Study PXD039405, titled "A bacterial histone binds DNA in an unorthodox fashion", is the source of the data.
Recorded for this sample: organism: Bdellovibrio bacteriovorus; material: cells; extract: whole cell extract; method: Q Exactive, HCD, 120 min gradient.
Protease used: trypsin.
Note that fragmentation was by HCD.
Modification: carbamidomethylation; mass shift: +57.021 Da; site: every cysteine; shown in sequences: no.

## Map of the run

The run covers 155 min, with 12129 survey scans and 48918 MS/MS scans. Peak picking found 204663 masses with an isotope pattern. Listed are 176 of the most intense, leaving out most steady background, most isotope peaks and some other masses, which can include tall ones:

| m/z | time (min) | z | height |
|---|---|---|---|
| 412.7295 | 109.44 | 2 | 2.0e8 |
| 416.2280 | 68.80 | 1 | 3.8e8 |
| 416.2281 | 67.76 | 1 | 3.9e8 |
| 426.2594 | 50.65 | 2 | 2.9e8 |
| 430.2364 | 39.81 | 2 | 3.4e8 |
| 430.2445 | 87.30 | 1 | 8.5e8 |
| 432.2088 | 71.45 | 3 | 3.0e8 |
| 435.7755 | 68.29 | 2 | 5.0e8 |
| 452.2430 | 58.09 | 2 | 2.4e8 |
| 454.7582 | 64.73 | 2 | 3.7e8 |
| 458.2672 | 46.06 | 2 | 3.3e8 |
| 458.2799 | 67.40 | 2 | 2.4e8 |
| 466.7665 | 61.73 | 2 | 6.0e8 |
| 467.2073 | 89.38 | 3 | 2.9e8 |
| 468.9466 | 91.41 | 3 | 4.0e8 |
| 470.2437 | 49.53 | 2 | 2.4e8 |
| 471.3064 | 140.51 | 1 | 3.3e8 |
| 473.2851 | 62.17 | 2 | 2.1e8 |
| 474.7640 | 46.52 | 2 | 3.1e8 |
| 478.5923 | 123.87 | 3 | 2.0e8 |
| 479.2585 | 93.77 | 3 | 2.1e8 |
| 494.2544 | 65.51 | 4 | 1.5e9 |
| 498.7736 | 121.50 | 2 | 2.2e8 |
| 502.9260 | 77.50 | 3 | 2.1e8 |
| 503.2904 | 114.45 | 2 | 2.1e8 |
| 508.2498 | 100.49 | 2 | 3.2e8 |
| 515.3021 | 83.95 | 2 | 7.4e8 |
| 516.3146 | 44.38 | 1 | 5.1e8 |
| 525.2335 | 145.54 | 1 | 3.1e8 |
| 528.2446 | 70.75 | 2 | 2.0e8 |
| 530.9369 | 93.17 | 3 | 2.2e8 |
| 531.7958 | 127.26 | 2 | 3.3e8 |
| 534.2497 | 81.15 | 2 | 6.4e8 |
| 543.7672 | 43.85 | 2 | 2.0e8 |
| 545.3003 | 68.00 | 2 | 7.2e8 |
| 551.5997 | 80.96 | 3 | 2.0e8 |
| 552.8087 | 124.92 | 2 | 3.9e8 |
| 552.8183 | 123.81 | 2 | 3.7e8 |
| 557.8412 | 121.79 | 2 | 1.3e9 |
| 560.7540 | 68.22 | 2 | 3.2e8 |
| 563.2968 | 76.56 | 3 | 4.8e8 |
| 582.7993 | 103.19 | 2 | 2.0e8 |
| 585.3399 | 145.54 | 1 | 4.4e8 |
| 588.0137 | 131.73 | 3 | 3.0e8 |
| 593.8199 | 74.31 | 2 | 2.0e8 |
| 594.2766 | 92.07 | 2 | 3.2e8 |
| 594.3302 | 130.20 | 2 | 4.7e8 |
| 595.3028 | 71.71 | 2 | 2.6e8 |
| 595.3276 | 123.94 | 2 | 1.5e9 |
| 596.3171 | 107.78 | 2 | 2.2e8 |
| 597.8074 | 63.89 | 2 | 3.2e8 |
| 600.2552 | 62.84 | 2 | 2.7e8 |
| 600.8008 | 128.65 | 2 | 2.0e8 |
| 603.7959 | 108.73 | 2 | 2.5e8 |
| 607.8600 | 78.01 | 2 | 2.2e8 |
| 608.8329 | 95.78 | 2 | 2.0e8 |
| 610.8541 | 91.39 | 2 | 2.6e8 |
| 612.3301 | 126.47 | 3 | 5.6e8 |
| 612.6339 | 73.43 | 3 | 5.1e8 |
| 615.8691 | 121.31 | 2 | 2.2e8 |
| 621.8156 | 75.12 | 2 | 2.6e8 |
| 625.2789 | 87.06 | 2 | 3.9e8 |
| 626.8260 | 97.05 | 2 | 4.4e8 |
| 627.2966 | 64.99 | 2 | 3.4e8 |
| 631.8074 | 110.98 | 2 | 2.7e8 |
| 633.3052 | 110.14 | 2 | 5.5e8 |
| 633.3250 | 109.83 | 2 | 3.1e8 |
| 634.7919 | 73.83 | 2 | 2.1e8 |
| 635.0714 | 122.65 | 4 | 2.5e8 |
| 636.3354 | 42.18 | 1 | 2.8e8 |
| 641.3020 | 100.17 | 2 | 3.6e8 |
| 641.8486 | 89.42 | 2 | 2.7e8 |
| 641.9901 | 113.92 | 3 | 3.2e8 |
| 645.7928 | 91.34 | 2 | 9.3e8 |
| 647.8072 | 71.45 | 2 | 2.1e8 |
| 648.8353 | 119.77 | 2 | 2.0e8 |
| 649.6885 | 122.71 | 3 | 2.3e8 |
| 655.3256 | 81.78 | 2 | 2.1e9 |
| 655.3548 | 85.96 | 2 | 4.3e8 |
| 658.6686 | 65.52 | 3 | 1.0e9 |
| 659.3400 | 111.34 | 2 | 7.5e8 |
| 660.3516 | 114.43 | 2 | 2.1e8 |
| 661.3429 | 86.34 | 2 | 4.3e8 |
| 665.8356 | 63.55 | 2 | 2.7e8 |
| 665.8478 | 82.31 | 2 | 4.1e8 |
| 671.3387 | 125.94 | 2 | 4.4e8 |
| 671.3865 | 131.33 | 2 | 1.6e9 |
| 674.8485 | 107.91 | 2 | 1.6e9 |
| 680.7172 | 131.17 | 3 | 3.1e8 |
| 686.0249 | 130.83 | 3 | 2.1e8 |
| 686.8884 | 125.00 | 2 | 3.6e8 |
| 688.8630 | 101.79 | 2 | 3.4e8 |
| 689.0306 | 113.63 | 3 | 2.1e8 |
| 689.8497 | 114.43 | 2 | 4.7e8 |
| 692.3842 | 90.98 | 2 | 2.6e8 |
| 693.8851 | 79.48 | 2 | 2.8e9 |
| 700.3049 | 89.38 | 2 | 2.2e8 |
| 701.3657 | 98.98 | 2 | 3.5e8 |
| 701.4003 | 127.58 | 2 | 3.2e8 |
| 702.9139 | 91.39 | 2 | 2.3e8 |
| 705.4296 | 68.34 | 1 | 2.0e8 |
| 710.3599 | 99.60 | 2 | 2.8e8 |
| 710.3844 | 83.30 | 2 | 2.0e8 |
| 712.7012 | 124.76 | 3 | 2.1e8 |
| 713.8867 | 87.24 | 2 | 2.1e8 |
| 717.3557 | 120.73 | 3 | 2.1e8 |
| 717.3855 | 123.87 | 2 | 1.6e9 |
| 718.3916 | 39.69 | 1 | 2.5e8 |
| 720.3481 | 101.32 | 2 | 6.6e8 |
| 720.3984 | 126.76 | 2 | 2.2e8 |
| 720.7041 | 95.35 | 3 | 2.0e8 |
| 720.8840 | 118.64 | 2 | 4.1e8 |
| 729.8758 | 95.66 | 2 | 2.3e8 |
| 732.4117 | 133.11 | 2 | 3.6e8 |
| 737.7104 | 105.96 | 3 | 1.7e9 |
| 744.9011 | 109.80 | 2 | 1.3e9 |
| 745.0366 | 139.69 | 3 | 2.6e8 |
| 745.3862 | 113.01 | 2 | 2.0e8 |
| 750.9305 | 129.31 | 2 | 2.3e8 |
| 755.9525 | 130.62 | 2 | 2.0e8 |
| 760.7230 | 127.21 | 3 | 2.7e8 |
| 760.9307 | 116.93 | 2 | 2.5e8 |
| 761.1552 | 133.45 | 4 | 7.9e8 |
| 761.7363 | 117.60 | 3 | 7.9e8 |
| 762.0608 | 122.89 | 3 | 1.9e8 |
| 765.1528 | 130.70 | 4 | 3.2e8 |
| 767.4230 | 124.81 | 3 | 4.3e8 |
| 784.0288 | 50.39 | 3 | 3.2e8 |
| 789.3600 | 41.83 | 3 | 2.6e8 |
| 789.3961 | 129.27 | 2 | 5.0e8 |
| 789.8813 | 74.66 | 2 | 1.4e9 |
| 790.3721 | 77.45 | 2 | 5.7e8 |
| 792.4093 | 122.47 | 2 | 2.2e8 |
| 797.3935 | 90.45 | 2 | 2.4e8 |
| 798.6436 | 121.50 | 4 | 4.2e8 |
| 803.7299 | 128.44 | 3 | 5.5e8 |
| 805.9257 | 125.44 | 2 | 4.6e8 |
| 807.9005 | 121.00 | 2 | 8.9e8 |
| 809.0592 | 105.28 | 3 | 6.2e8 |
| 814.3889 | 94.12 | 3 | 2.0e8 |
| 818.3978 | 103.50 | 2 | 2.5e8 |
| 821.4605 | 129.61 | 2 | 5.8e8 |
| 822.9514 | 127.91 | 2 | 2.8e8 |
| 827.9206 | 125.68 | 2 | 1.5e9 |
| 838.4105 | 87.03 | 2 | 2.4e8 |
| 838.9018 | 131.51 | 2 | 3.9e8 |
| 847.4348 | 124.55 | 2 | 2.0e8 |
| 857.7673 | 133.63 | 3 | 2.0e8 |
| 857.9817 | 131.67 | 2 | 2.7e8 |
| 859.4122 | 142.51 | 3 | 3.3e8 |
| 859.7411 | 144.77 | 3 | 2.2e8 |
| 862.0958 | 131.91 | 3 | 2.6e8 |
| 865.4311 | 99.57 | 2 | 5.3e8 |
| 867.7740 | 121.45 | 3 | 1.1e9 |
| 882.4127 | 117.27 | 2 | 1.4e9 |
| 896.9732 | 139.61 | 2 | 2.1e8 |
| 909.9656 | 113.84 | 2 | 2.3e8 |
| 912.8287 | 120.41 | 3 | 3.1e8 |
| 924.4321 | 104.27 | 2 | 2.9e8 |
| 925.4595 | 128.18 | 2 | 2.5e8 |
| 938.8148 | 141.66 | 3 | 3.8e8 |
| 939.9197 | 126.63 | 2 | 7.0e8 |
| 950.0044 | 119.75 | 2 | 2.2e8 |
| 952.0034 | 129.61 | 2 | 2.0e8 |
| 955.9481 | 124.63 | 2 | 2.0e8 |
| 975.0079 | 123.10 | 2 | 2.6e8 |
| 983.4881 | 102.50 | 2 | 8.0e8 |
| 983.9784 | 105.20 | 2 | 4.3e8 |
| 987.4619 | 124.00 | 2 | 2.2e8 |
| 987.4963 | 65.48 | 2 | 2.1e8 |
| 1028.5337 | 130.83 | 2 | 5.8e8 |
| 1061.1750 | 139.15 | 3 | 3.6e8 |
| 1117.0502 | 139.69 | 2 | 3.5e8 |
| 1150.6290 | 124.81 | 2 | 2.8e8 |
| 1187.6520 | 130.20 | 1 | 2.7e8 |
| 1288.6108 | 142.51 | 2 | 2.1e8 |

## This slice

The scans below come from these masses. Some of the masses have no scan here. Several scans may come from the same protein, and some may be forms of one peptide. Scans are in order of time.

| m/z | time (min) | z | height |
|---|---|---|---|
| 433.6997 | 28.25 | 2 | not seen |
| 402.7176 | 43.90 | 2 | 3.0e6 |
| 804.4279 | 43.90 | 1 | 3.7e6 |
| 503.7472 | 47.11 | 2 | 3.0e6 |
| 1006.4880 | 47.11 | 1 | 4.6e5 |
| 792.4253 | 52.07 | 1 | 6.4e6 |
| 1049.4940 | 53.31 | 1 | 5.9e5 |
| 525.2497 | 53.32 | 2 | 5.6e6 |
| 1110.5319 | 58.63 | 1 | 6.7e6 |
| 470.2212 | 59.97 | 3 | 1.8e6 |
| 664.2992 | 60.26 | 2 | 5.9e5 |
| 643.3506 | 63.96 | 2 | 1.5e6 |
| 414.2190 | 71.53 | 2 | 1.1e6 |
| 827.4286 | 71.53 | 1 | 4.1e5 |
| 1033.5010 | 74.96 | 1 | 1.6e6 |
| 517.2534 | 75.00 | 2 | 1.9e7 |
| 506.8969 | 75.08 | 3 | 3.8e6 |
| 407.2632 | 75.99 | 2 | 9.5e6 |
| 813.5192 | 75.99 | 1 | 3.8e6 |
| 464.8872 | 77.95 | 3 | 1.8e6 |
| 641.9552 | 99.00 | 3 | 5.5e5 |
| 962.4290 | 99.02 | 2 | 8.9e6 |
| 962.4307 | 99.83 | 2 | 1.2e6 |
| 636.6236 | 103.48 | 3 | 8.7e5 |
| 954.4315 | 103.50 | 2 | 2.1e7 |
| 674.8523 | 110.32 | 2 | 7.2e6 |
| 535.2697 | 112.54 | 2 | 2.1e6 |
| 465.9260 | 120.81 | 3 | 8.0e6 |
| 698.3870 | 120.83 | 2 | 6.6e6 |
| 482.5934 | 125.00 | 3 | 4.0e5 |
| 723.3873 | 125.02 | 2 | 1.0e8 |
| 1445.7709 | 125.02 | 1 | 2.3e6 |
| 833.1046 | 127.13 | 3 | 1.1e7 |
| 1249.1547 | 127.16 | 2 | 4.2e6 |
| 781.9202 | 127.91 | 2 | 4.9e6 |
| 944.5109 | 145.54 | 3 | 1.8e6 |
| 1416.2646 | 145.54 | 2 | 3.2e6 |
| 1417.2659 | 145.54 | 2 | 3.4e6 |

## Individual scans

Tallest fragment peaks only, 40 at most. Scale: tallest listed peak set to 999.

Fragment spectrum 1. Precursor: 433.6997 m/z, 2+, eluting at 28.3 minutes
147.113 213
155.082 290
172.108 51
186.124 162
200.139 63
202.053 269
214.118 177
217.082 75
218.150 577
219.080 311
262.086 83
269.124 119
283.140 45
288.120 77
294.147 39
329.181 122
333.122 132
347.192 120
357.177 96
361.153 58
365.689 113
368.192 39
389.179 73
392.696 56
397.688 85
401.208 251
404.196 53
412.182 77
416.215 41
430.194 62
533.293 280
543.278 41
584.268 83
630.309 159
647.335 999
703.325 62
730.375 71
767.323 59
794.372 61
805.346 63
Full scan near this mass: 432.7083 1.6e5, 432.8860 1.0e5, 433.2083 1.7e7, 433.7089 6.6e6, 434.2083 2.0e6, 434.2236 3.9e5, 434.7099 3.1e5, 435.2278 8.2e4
Peptide call: VGATEDM(+15.99)K
How sure: strong, 90%
Source protein: Regulator protein pilR (pilR, Q6MMW0)
Marked peaks:
  147.113 y1
  294.147 y2
  767.323 y7
  329.181 b4
  703.325 y7-CH4SO
  200.139 a3

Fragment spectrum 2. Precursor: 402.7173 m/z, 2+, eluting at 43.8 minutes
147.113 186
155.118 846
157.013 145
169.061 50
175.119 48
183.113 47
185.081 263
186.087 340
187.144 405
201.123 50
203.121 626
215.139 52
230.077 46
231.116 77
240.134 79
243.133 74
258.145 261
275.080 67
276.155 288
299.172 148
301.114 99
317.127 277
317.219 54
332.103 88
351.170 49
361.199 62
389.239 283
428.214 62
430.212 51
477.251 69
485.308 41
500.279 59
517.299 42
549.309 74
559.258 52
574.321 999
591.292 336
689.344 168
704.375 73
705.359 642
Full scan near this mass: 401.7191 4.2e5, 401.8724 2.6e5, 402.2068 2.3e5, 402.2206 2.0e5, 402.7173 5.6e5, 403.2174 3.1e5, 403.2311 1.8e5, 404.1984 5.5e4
Peptide call: VMGQIEK
How sure: very strong, 99%
Source protein: Regulator protein pilR (pilR, Q6MMW0)
Marked peaks:
  147.113 y1
  276.155 y2
  389.239 y3
  517.299 y4
  574.321 y5
  705.359 y6
  231.116 b2
  258.145 y2-H2O
  203.121 a2
  186.087 internal-GQ
  215.139 internal-IE-CO
  243.133 internal-IE
  299.172 internal-GQI
  317.127 internal-MGQ
  428.214 internal-GQIE
  430.212 internal-MGQI

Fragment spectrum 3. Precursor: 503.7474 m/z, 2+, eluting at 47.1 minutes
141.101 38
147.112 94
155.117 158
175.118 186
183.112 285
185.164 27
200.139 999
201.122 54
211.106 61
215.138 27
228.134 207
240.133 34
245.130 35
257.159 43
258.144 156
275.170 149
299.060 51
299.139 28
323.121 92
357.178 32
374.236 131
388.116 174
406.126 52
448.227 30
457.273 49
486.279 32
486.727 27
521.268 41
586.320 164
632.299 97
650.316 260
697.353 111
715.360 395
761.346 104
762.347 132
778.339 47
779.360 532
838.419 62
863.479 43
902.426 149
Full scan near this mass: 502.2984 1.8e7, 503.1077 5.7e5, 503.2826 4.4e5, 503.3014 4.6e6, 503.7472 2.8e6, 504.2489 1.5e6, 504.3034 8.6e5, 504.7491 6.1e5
Peptide call: NLEEM(+15.99)VQK
How sure: very strong, 99%
Source protein: Regulator protein pilR (pilR, Q6MMW0)
Marked peaks:
  147.112 y1
  275.170 y2
  374.236 y3
  521.268 y4
  650.316 y5
  779.360 y6
  228.134 b2
  357.178 b3
  257.159 y2-H2O
  258.144 y2-NH3
  457.273 y4-CH4SO
  586.320 y5-CH4SO
  632.299 y5-H2O
  715.360 y6-CH4SO
  761.346 y6-H2O
  762.347 y6-NH3
  211.106 b2-NH3
  200.139 a2
  388.116 internal-EEM(+15.99)-H2O
  406.126 internal-EEM(+15.99)

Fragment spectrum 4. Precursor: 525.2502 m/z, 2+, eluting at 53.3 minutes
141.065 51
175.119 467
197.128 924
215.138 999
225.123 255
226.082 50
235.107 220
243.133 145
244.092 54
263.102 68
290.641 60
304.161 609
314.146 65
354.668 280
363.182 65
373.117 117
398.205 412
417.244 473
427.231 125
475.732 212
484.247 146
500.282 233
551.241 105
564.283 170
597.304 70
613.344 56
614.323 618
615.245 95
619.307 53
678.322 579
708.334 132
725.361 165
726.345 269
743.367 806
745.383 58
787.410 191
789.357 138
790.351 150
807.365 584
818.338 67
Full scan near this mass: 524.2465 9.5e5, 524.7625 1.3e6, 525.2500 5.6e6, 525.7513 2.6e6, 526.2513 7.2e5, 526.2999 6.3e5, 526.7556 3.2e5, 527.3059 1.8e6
Peptide call: ELENM(+15.99)IER
How sure: very strong, 99%
Source protein: Regulator protein pilR (pilR, Q6MMW0)
Marked peaks:
  175.119 y1
  304.161 y2
  417.244 y3
  564.283 y4
  678.322 y5
  807.365 y6
  243.133 b2
  500.282 y4-CH4SO
  614.323 y5-CH4SO
  743.367 y6-CH4SO
  789.357 y6-H2O
  225.123 b2-H2O
  615.245 b5-H2O
  215.138 a2
  226.082 internal-EN-H2O
  244.092 internal-EN

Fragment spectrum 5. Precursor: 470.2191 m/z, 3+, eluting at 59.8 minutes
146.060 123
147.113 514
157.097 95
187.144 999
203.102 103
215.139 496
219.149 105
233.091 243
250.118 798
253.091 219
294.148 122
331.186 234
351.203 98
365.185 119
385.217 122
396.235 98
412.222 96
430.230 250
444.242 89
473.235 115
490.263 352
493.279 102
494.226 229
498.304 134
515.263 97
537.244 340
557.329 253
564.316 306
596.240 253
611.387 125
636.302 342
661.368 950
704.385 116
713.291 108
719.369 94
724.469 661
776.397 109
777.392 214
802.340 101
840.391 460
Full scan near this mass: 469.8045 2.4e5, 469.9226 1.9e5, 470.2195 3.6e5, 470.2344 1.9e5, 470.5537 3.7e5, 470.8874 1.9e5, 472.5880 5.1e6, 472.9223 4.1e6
Peptide call: TEDHFTALEAM(+15.99)K
How sure: strong, 90%
Source protein: 3-hxdroxyacyl-CoA dehydrogenase (Bd2691, Q6MJS7)
Marked peaks:
  147.113 y1
  294.148 y2
  365.185 y3
  494.226 y4
  802.340 b7
  430.230 y4-CH4SO
  233.091 b4-H2O²⁺
  713.291 b6-H2O
  203.102 a2

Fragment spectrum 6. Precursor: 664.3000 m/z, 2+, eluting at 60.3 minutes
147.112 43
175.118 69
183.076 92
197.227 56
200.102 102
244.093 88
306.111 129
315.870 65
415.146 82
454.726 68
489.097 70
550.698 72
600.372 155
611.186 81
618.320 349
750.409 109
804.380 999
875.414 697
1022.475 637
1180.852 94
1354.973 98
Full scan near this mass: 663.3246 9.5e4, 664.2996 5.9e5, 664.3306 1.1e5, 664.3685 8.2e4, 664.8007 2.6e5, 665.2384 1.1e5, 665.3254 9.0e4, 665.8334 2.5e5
Peptide call: TGM(+15.99)FAGESNELR
How sure: strong, 90%
Source protein: 3-hxdroxyacyl-CoA dehydrogenase (Bd2691, Q6MJS7)
Marked peaks:
  175.118 y1
  618.320 y5
  804.380 y7
  875.414 y8
  1022.475 y9
  306.111 b3
  244.093 internal-NE

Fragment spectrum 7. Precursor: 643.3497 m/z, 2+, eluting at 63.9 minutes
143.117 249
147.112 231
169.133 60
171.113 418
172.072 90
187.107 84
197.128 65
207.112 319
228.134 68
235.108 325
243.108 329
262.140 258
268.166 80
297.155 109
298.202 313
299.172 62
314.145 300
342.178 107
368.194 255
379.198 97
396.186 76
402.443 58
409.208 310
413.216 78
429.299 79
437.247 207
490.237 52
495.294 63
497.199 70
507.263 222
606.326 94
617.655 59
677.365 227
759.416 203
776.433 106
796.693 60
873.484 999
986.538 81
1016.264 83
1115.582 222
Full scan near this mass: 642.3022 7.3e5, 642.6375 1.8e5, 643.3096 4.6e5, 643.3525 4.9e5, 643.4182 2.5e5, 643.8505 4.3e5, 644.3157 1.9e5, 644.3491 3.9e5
Peptide call: VAGNAPVAVQMTK
How sure: very strong, 99%
Source protein: 3-hxdroxyacyl-CoA dehydrogenase (Bd2691, Q6MJS7)
Marked peaks:
  147.112 y1
  379.198 y3
  507.263 y4
  606.326 y5
  677.365 y6
  776.433 y7
  873.484 y8
  437.247 y8²⁺
  1115.582 y11
  171.113 b2
  228.134 b3
  342.178 b4
  413.216 b5
  490.237 y4-NH3
  759.416 y7-NH3
  396.186 b5-NH3
  143.117 a2
  169.133 internal-PV-CO
  172.072 internal-GN
  197.128 internal-PV
  243.108 internal-AGN
  268.166 internal-APV
  299.172 internal-AVQ
  314.145 internal-AGNA
  495.294 internal-PVAVQ

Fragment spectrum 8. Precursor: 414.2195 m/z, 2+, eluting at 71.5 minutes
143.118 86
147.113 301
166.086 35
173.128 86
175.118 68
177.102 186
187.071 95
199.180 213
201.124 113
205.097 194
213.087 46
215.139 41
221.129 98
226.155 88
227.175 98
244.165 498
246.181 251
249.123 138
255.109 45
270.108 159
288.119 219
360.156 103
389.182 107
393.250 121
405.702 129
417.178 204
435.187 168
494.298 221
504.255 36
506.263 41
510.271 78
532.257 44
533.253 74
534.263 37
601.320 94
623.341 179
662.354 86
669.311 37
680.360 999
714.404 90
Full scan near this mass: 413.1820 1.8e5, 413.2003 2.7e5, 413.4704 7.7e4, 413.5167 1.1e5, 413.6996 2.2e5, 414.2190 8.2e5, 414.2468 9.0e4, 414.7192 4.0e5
Peptide call: FGETFVK
How sure: very strong, 99%
Source protein: 3-hxdroxyacyl-CoA dehydrogenase (Bd2691, Q6MJS7)
Marked peaks:
  147.113 y1
  246.181 y2
  393.250 y3
  494.298 y4
  623.341 y5
  680.360 y6
  205.097 b2
  435.187 b4
  662.354 y6-H2O
  417.178 b4-H2O
  177.102 a2
  405.702 parent-NH3²⁺
  187.071 internal-GE
  221.129 internal-TF-CO
  249.123 internal-TF
  270.108 internal-GET-H2O
  288.119 internal-GET

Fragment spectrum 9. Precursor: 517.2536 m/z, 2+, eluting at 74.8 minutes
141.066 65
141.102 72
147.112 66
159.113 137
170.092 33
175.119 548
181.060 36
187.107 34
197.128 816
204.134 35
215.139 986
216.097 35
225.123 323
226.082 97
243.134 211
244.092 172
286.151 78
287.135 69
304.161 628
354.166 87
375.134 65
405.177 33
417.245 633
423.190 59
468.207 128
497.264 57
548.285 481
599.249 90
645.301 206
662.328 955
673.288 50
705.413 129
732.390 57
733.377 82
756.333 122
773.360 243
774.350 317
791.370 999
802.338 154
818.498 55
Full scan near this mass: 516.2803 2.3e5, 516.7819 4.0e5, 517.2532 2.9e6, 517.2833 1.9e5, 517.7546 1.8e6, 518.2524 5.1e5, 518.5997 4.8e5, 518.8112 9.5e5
Against scan 4, the neutral mass is about 15.99 Da lighter. Recurring here: scan 4's b2, y1, y2 and y3. Shifted by that mass: scan 4's y4 to 548.285, y5 to 662.328, y6 to 791.370.
Peptide call: ELENMIER
How sure: very strong, 99%
Source protein: Regulator protein pilR (pilR, Q6MMW0)
Marked peaks:
  175.119 y1
  304.161 y2
  417.245 y3
  548.285 y4
  662.328 y5
  791.370 y6
  243.134 b2
  286.151 y2-H2O
  287.135 y2-NH3
  645.301 y5-NH3
  773.360 y6-H2O
  774.350 y6-NH3
  225.123 b2-H2O
  354.166 b3-H2O
  468.207 b4-H2O
  599.249 b5-H2O
  215.139 a2
  216.097 internal-EN-CO
  226.082 internal-EN-H2O
  244.092 internal-EN
  375.134 internal-ENM

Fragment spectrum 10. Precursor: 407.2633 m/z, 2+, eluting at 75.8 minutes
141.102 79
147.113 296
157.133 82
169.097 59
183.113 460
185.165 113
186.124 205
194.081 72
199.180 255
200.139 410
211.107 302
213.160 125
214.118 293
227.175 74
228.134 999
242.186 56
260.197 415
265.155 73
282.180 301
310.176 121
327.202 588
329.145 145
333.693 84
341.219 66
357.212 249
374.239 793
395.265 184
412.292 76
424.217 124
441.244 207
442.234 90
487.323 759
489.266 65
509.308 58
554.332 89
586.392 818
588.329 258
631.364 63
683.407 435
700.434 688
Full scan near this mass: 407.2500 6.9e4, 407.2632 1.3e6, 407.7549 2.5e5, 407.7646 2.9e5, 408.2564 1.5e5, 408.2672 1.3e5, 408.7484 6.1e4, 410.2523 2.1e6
Peptide call: LNVINIK
How sure: very strong, 99%
Source protein: Regulator protein pilR (pilR, Q6MMW0)
Marked peaks:
  147.113 y1
  260.197 y2
  374.239 y3
  487.323 y4
  586.392 y5
  700.434 y6
  228.134 b2
  327.202 b3
  554.332 b5
  242.186 y2-H2O
  357.212 y3-NH3
  683.407 y6-NH3
  211.107 b2-NH3
  310.176 b3-NH3
  200.139 a2
  185.165 internal-VI-CO
  186.124 internal-NV-CO
  213.160 internal-VI
  214.118 internal-NV
  341.219 internal-INI
  441.244 internal-NVIN

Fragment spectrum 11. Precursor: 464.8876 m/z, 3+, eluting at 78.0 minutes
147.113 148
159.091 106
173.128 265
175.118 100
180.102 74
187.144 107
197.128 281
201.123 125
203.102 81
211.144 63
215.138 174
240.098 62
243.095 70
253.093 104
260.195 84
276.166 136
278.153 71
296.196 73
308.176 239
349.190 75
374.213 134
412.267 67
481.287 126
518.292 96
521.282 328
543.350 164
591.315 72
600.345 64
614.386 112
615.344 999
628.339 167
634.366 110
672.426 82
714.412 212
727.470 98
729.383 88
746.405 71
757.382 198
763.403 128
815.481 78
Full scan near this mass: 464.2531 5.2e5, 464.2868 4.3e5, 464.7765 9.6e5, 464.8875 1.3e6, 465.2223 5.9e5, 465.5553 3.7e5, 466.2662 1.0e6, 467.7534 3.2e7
Against scan 5, the neutral mass is about 15.99 Da lighter. The peaks in common include that scan's y1. Shifted by that mass: that scan's y2 to 278.153, y3 to 349.190.
Peptide call: TEDHFTALEAMK
How sure: strong, 90%
Source protein: 3-hxdroxyacyl-CoA dehydrogenase (Bd2691, Q6MJS7)
Marked peaks:
  147.113 y1
  278.153 y2
  349.190 y3
  591.315 y5
  763.403 y7
  203.102 a2

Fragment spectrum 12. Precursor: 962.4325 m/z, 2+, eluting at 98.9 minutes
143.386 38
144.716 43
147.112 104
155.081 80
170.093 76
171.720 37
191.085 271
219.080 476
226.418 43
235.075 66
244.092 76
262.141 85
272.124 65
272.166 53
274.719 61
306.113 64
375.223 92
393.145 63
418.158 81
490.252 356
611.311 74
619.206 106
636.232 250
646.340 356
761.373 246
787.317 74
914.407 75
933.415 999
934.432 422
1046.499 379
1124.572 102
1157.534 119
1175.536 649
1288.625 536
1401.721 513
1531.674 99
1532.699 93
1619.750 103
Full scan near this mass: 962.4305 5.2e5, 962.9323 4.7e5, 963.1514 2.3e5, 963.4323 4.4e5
Peptide call: M(+15.99)ASSNEIEIGDDGVDLDK
How sure: very strong, 99%
Source protein: Regulator protein pilR (pilR, Q6MMW0)
Marked peaks:
  147.112 y1
  262.141 y2
  375.223 y3
  490.252 y4
  646.340 y6
  761.373 y7
  933.415 y9
  1046.499 y10
  1175.536 y11
  1288.625 y12
  219.080 b2
  306.113 b3
  393.145 b4
  636.232 b6
  1157.534 y11-H2O
  155.081 b2-CH4SO
  619.206 b6-NH3
  191.085 a2
  244.092 internal-NE
  272.124 internal-DGV
  418.158 internal-SSNE

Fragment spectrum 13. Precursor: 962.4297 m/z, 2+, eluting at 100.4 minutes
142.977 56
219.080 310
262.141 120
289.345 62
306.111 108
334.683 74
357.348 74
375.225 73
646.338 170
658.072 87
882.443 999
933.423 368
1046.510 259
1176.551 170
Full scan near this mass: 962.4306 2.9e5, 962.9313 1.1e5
Same precursor as scan 12, but 2 min later. The peaks in common include scan 12's b2, b3, y2, y3, y6, y9 and y10.
Peptide call: M(+15.99)ASSNEIEIGDDGVDLDK
How sure: strong, 90%
Source protein: Regulator protein pilR (pilR, Q6MMW0)
Marked peaks:
  262.141 y2
  375.225 y3
  646.338 y6
  933.423 y9
  1046.510 y10
  219.080 b2
  306.111 b3

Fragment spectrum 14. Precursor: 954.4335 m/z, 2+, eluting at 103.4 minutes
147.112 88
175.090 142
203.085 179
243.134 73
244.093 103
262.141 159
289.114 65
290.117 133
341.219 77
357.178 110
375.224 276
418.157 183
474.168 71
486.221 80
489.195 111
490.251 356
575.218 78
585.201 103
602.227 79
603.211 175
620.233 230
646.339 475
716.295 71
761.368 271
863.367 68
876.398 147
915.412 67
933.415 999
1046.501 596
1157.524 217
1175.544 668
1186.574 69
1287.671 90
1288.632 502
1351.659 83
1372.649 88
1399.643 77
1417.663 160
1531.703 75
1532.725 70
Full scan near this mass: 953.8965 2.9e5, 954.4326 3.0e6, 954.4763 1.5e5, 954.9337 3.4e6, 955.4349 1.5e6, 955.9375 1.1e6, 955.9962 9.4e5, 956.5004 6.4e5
Against scan 13, this peptide measures about 15.99 Da lighter. Shared peaks include scan 13's y2, y3, y6, y9 and y10. Moved by the same mass: scan 13's b2 to 203.085, b3 to 290.117.
Peptide call: MASSNEIEIGDDGVDLDK
How sure: very strong, 99%
Source protein: Regulator protein pilR (pilR, Q6MMW0)
Marked peaks:
  147.112 y1
  262.141 y2
  375.224 y3
  490.251 y4
  646.339 y6
  761.368 y7
  876.398 y8
  933.415 y9
  1046.501 y10
  1175.544 y11
  1288.632 y12
  1417.663 y13
  1531.703 y14
  203.085 b2
  290.117 b3
  620.233 b6
  915.412 y9-H2O
  1157.524 y11-H2O
  1399.643 y13-H2O
  474.168 b5-NH3
  602.227 b6-H2O
  603.211 b6-NH3
  716.295 b7-NH3
  175.090 a2
  243.134 internal-EI
  244.093 internal-NE
  289.114 internal-SSN
  357.178 internal-NEI
  418.157 internal-SSNE
  486.221 internal-NEIE

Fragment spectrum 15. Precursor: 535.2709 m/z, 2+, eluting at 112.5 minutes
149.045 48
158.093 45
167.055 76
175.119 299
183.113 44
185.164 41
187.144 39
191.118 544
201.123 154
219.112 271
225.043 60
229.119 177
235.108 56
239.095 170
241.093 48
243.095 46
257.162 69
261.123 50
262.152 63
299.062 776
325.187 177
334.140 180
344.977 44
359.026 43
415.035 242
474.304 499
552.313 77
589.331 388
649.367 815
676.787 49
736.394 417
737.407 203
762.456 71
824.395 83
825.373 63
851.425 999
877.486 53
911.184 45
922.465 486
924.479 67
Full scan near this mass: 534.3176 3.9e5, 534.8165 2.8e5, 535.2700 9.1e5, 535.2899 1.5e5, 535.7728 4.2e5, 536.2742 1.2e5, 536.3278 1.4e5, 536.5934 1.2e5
Peptide call: FADFDSLVR
How sure: very strong, 99%
Source protein: 3-hxdroxyacyl-CoA dehydrogenase (Bd2691, Q6MJS7)
Marked peaks:
  175.119 y1
  474.304 y4
  589.331 y5
  736.394 y6
  851.425 y7
  922.465 y8
  219.112 b2
  334.140 b3
  158.093 y1-NH3
  257.162 y2-NH3
  191.118 a2
  183.113 internal-SL-H2O
  201.123 internal-SL

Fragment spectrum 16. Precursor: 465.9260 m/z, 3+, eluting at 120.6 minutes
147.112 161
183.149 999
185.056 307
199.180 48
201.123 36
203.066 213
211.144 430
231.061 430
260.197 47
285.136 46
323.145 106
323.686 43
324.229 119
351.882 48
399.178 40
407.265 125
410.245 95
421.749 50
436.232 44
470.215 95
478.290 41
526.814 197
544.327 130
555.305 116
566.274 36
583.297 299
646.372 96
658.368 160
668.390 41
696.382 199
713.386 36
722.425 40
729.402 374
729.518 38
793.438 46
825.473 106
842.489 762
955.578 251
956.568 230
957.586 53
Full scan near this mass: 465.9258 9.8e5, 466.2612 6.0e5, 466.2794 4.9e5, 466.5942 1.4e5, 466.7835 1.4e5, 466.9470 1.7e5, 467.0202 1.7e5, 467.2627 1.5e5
Peptide call: DDIPLLANHFLK
How sure: very strong, 98%
Source protein: Regulator protein pilR (pilR, Q6MMW0)
Marked peaks:
  147.112 y1
  260.197 y2
  407.265 y3
  544.327 y4
  658.368 y5
  729.402 y6
  842.489 y7
  421.749 y7²⁺
  955.578 y8
  478.290 y8²⁺
  526.814 y9²⁺
  231.061 b2
  203.066 a2
  183.149 internal-IP-CO
  211.144 internal-IP
  285.136 internal-HF
  323.145 internal-ANH
  324.229 internal-IPL
  399.178 internal-NHF
  436.232 internal-LANH
  470.215 internal-ANHF
  646.372 internal-PLLANH

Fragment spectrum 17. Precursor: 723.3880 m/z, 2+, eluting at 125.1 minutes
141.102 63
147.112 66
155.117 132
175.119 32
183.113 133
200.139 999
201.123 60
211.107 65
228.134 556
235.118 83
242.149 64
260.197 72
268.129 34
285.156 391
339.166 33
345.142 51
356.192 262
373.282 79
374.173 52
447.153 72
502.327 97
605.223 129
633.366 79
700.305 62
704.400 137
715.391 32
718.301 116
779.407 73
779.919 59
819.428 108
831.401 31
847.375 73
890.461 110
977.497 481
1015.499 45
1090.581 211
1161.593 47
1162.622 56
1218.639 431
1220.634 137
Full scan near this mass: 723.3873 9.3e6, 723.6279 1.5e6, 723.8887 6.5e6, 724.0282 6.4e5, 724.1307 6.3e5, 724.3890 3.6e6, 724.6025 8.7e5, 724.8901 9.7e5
Peptide call: NIGAISADAMEILK
How sure: very strong, 99%
Source protein: Regulator protein pilR (pilR, Q6MMW0)
Marked peaks:
  147.112 y1
  260.197 y2
  373.282 y3
  502.327 y4
  633.366 y5
  704.400 y6
  819.428 y7
  890.461 y8
  977.497 y9
  1090.581 y10
  1218.639 y12
  228.134 b2
  285.156 b3
  356.192 b4
  211.107 b2-NH3
  268.129 b3-NH3
  339.166 b4-NH3
  200.139 a2
  183.113 internal-IS-H2O
  201.123 internal-IS
  242.149 internal-IGA
  345.142 internal-SADA
  374.173 internal-MEI
  447.153 internal-DAME

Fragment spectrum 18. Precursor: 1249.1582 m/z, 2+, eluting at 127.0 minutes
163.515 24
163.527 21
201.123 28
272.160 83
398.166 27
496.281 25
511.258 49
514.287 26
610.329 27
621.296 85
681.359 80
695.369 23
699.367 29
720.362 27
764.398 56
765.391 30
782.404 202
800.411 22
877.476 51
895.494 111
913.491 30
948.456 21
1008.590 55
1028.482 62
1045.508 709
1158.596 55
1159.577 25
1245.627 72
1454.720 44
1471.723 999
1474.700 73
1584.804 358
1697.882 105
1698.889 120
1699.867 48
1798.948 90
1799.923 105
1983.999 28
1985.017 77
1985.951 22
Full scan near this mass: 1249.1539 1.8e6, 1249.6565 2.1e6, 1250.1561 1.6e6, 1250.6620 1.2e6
Peptide call: TVALEGGATILPESLPPMVNTSSGR
How sure: very strong, 99%
Source protein: Regulator protein pilR (pilR, Q6MMW0)
Marked peaks:
  621.296 y6
  720.362 y7
  948.456 y9
  1045.508 y10
  1158.596 y11
  1245.627 y12
  1471.723 y14
  1584.804 y15
  1697.882 y16
  1798.948 y17
  1983.999 y20
  201.123 b2
  272.160 b3
  514.287 b5
  699.367 b8
  800.411 b9
  913.491 b10
  1028.482 y10-NH3
  496.281 b5-H2O
  681.359 b8-H2O
  782.404 b9-H2O
  895.494 b10-H2O
  1698.889 y16 13C

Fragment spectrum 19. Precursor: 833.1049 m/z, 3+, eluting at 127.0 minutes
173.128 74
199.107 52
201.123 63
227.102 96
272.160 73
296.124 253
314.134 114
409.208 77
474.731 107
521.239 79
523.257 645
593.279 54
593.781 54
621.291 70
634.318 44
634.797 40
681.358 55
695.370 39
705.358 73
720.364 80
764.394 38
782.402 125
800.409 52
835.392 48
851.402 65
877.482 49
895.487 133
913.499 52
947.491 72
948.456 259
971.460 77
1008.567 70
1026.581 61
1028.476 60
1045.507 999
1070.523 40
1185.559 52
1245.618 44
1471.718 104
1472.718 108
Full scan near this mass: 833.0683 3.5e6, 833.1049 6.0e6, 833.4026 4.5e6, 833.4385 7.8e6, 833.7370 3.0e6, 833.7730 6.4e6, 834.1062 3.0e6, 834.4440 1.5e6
Same neutral mass as scan 18, in a different charge state and at about the same time. Recurring here: that scan's b9, b10, y6, y7, y9, y10, y12 and y14.
Peptide call: TVALEGGATILPESLPPMVNTSSGR
How sure: strong, 90%
Source protein: Regulator protein pilR (pilR, Q6MMW0)
Marked peaks:
  621.291 y6
  720.364 y7
  851.402 y8
  948.456 y9
  474.731 y9²⁺
  1045.507 y10
  523.257 y10²⁺
  1245.618 y12
  1471.718 y14
  201.123 b2
  272.160 b3
  800.409 b9
  913.499 b10
  1026.581 b11
  1028.476 y10-NH3
  681.358 b8-H2O
  782.402 b9-H2O
  895.487 b10-H2O
  1008.567 b11-H2O
  173.128 a2
  227.102 internal-PE
  1472.718 y14 13C
Looks chimeric with: TPDERFPGAVDTYTIEALMQDK, charge 3, m/z 833.07; its peaks: b2 199.107, b3 314.134, y4 521.239, y5 634.318, y6 705.358, y8 947.491, b9 971.460, b10 1070.523, b11 1185.559

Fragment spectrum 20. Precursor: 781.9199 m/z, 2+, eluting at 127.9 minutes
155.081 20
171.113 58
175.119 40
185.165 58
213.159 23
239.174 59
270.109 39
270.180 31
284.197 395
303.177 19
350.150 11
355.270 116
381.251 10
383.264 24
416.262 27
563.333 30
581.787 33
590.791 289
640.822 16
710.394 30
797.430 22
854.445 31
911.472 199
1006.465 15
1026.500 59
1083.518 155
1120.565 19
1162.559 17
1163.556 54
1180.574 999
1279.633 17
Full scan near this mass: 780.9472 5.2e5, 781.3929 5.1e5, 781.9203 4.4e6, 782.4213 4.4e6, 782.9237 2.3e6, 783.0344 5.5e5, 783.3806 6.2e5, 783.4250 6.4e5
Peptide call: LGLVPGDGGSFFLQR
How sure: very strong, 99%
Source protein: 3-hxdroxyacyl-CoA dehydrogenase (Bd2691, Q6MJS7)
Marked peaks:
  175.119 y1
  303.177 y2
  416.262 y3
  563.333 y4
  710.394 y5
  797.430 y6
  854.445 y7
  911.472 y8
  1026.500 y9
  1083.518 y10
  1180.574 y11
  590.791 y11²⁺
  1279.633 y12
  171.113 b2
  284.197 b3
  383.264 b4
  1162.559 y11-H2O
  1163.556 y11-NH3
  581.787 y11-H2O²⁺
  355.270 a4
  155.081 internal-PG
  185.165 internal-LV-CO
  213.159 internal-LV
  270.109 internal-PGD
  270.180 internal-GLV

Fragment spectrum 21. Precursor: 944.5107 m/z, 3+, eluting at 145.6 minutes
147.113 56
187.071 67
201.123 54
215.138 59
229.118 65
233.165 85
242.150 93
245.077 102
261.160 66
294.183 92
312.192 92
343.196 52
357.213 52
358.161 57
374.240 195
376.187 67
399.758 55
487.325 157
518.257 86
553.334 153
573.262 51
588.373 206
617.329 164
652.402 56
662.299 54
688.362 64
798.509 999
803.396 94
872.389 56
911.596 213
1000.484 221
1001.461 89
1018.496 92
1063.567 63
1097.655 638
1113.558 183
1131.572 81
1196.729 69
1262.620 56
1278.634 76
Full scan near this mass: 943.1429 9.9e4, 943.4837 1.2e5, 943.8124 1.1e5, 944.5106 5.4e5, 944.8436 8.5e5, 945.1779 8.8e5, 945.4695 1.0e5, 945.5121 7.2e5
Peptide call: AGLFEVADGGTLFLDEVGELPLTIQVK
How sure: very strong, 99%
Source protein: Regulator protein pilR (pilR, Q6MMW0)
Marked peaks:
  147.113 y1
  374.240 y3
  487.325 y4
  588.373 y5
  798.509 y7
  399.758 y7²⁺
  911.596 y8
  1097.655 y10
  1196.729 y11
  242.150 b3
  518.257 b5
  617.329 b6
  688.362 b7
  803.396 b8
  1018.496 b11
  1131.572 b12
  1278.634 b13
  357.213 y3-NH3
  1063.567 y20-H2O²⁺
  1000.484 b11-H2O
  1113.558 b12-H2O
  187.071 internal-AD
  201.123 internal-EV-CO
  215.138 internal-TL
  229.118 internal-EV
  233.165 internal-LF-CO
  245.077 internal-DE
  261.160 internal-LF
  294.183 internal-PLT-H2O
  312.192 internal-PLT
  343.196 internal-TIQ
  358.161 internal-LDE
  376.187 internal-FEV
  553.334 internal-PLTIQ
  652.402 internal-PLTIQV

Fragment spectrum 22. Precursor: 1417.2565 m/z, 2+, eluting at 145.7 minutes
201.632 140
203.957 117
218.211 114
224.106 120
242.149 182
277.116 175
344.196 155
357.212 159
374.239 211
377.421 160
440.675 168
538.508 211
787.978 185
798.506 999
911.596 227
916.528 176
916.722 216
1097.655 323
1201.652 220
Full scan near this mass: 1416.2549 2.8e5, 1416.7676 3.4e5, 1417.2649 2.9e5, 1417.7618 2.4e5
Peptide call: AGLFEVADGGTLFLDEVGELPLTIQVK isolated at M+2
How sure: weak, 60%
Source protein: Regulator protein pilR (pilR, Q6MMW0), if the peptide is right
Marked peaks:
  374.239 y3
  798.506 y7
  911.596 y8
  1097.655 y10
  242.149 b3
  357.212 y3-NH3
  277.116 internal-FE

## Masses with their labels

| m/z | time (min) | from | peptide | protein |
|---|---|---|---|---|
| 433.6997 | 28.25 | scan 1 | VGATEDM(+15.99)K | pilR |
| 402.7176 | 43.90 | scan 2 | VMGQIEK | pilR |
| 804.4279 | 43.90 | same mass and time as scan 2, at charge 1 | VMGQIEK | pilR |
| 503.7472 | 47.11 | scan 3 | NLEEM(+15.99)VQK | pilR |
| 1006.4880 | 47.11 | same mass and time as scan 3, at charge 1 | NLEEM(+15.99)VQK | pilR |
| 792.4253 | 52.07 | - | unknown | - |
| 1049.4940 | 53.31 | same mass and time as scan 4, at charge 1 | ELENM(+15.99)IER | pilR |
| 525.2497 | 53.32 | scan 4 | ELENM(+15.99)IER | pilR |
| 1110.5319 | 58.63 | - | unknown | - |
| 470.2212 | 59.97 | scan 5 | TEDHFTALEAM(+15.99)K | 3-hxdroxyacyl-CoA dehydrogenase (Q6MJS7) |
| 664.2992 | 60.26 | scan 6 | TGM(+15.99)FAGESNELR | 3-hxdroxyacyl-CoA dehydrogenase (Q6MJS7) |
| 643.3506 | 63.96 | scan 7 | VAGNAPVAVQMTK | 3-hxdroxyacyl-CoA dehydrogenase (Q6MJS7) |
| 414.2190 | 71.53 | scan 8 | FGETFVK | 3-hxdroxyacyl-CoA dehydrogenase (Q6MJS7) |
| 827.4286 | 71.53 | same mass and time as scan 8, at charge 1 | FGETFVK | 3-hxdroxyacyl-CoA dehydrogenase (Q6MJS7) |
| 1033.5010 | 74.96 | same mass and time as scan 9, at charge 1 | ELENMIER | pilR |
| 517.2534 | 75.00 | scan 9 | ELENMIER | pilR |
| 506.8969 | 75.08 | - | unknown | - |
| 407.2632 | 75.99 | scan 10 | LNVINIK | pilR |
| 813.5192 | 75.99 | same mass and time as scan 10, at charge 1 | LNVINIK | pilR |
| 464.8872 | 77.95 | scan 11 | TEDHFTALEAMK | 3-hxdroxyacyl-CoA dehydrogenase (Q6MJS7) |
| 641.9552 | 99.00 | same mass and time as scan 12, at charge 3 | M(+15.99)ASSNEIEIGDDGVDLDK | pilR |
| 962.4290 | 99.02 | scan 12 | M(+15.99)ASSNEIEIGDDGVDLDK | pilR |
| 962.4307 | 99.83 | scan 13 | M(+15.99)ASSNEIEIGDDGVDLDK | pilR |
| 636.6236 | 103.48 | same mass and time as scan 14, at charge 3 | MASSNEIEIGDDGVDLDK | pilR |
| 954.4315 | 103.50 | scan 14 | MASSNEIEIGDDGVDLDK | pilR |
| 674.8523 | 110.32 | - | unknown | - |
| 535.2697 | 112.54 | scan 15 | FADFDSLVR | 3-hxdroxyacyl-CoA dehydrogenase (Q6MJS7) |
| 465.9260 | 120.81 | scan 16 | DDIPLLANHFLK | pilR |
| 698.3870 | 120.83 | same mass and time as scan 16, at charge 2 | DDIPLLANHFLK | pilR |
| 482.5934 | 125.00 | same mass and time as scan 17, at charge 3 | NIGAISADAMEILK | pilR |
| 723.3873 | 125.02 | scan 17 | NIGAISADAMEILK | pilR |
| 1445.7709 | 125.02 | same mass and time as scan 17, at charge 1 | NIGAISADAMEILK | pilR |
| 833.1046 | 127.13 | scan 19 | TVALEGGATILPESLPPMVNTSSGR | pilR |
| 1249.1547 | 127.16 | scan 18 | TVALEGGATILPESLPPMVNTSSGR | pilR |
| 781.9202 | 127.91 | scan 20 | LGLVPGDGGSFFLQR | 3-hxdroxyacyl-CoA dehydrogenase (Q6MJS7) |
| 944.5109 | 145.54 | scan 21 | AGLFEVADGGTLFLDEVGELPLTIQVK | pilR |
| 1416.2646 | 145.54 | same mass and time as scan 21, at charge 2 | AGLFEVADGGTLFLDEVGELPLTIQVK | pilR |
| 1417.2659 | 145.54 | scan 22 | AGLFEVADGGTLFLDEVGELPLTIQVK isolated at M+2 (uncertain) | pilR, if the peptide is right |

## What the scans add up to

- Scans 1, 2, 3, 4, 9, 10, 12, 13, 14, 16, 17, 18, 19 and 21: 10 peptides of Regulator protein pilR (pilR, Q6MMW0). These scans cover residues 228-254, 267-274, 286-293, 304-310, 319-330, 339-352, 362-394 and 396-420 of its 468 residues. Scan 22 may belong here too.
- Scans 5, 6, 7, 8, 11, 15 and 20: 6 peptides of 3-hxdroxyacyl-CoA dehydrogenase (Bd2691, Q6MJS7). These scans cover residues 47-55, 79-90, 141-162, 210-222 and 250-261 of its 271 residues.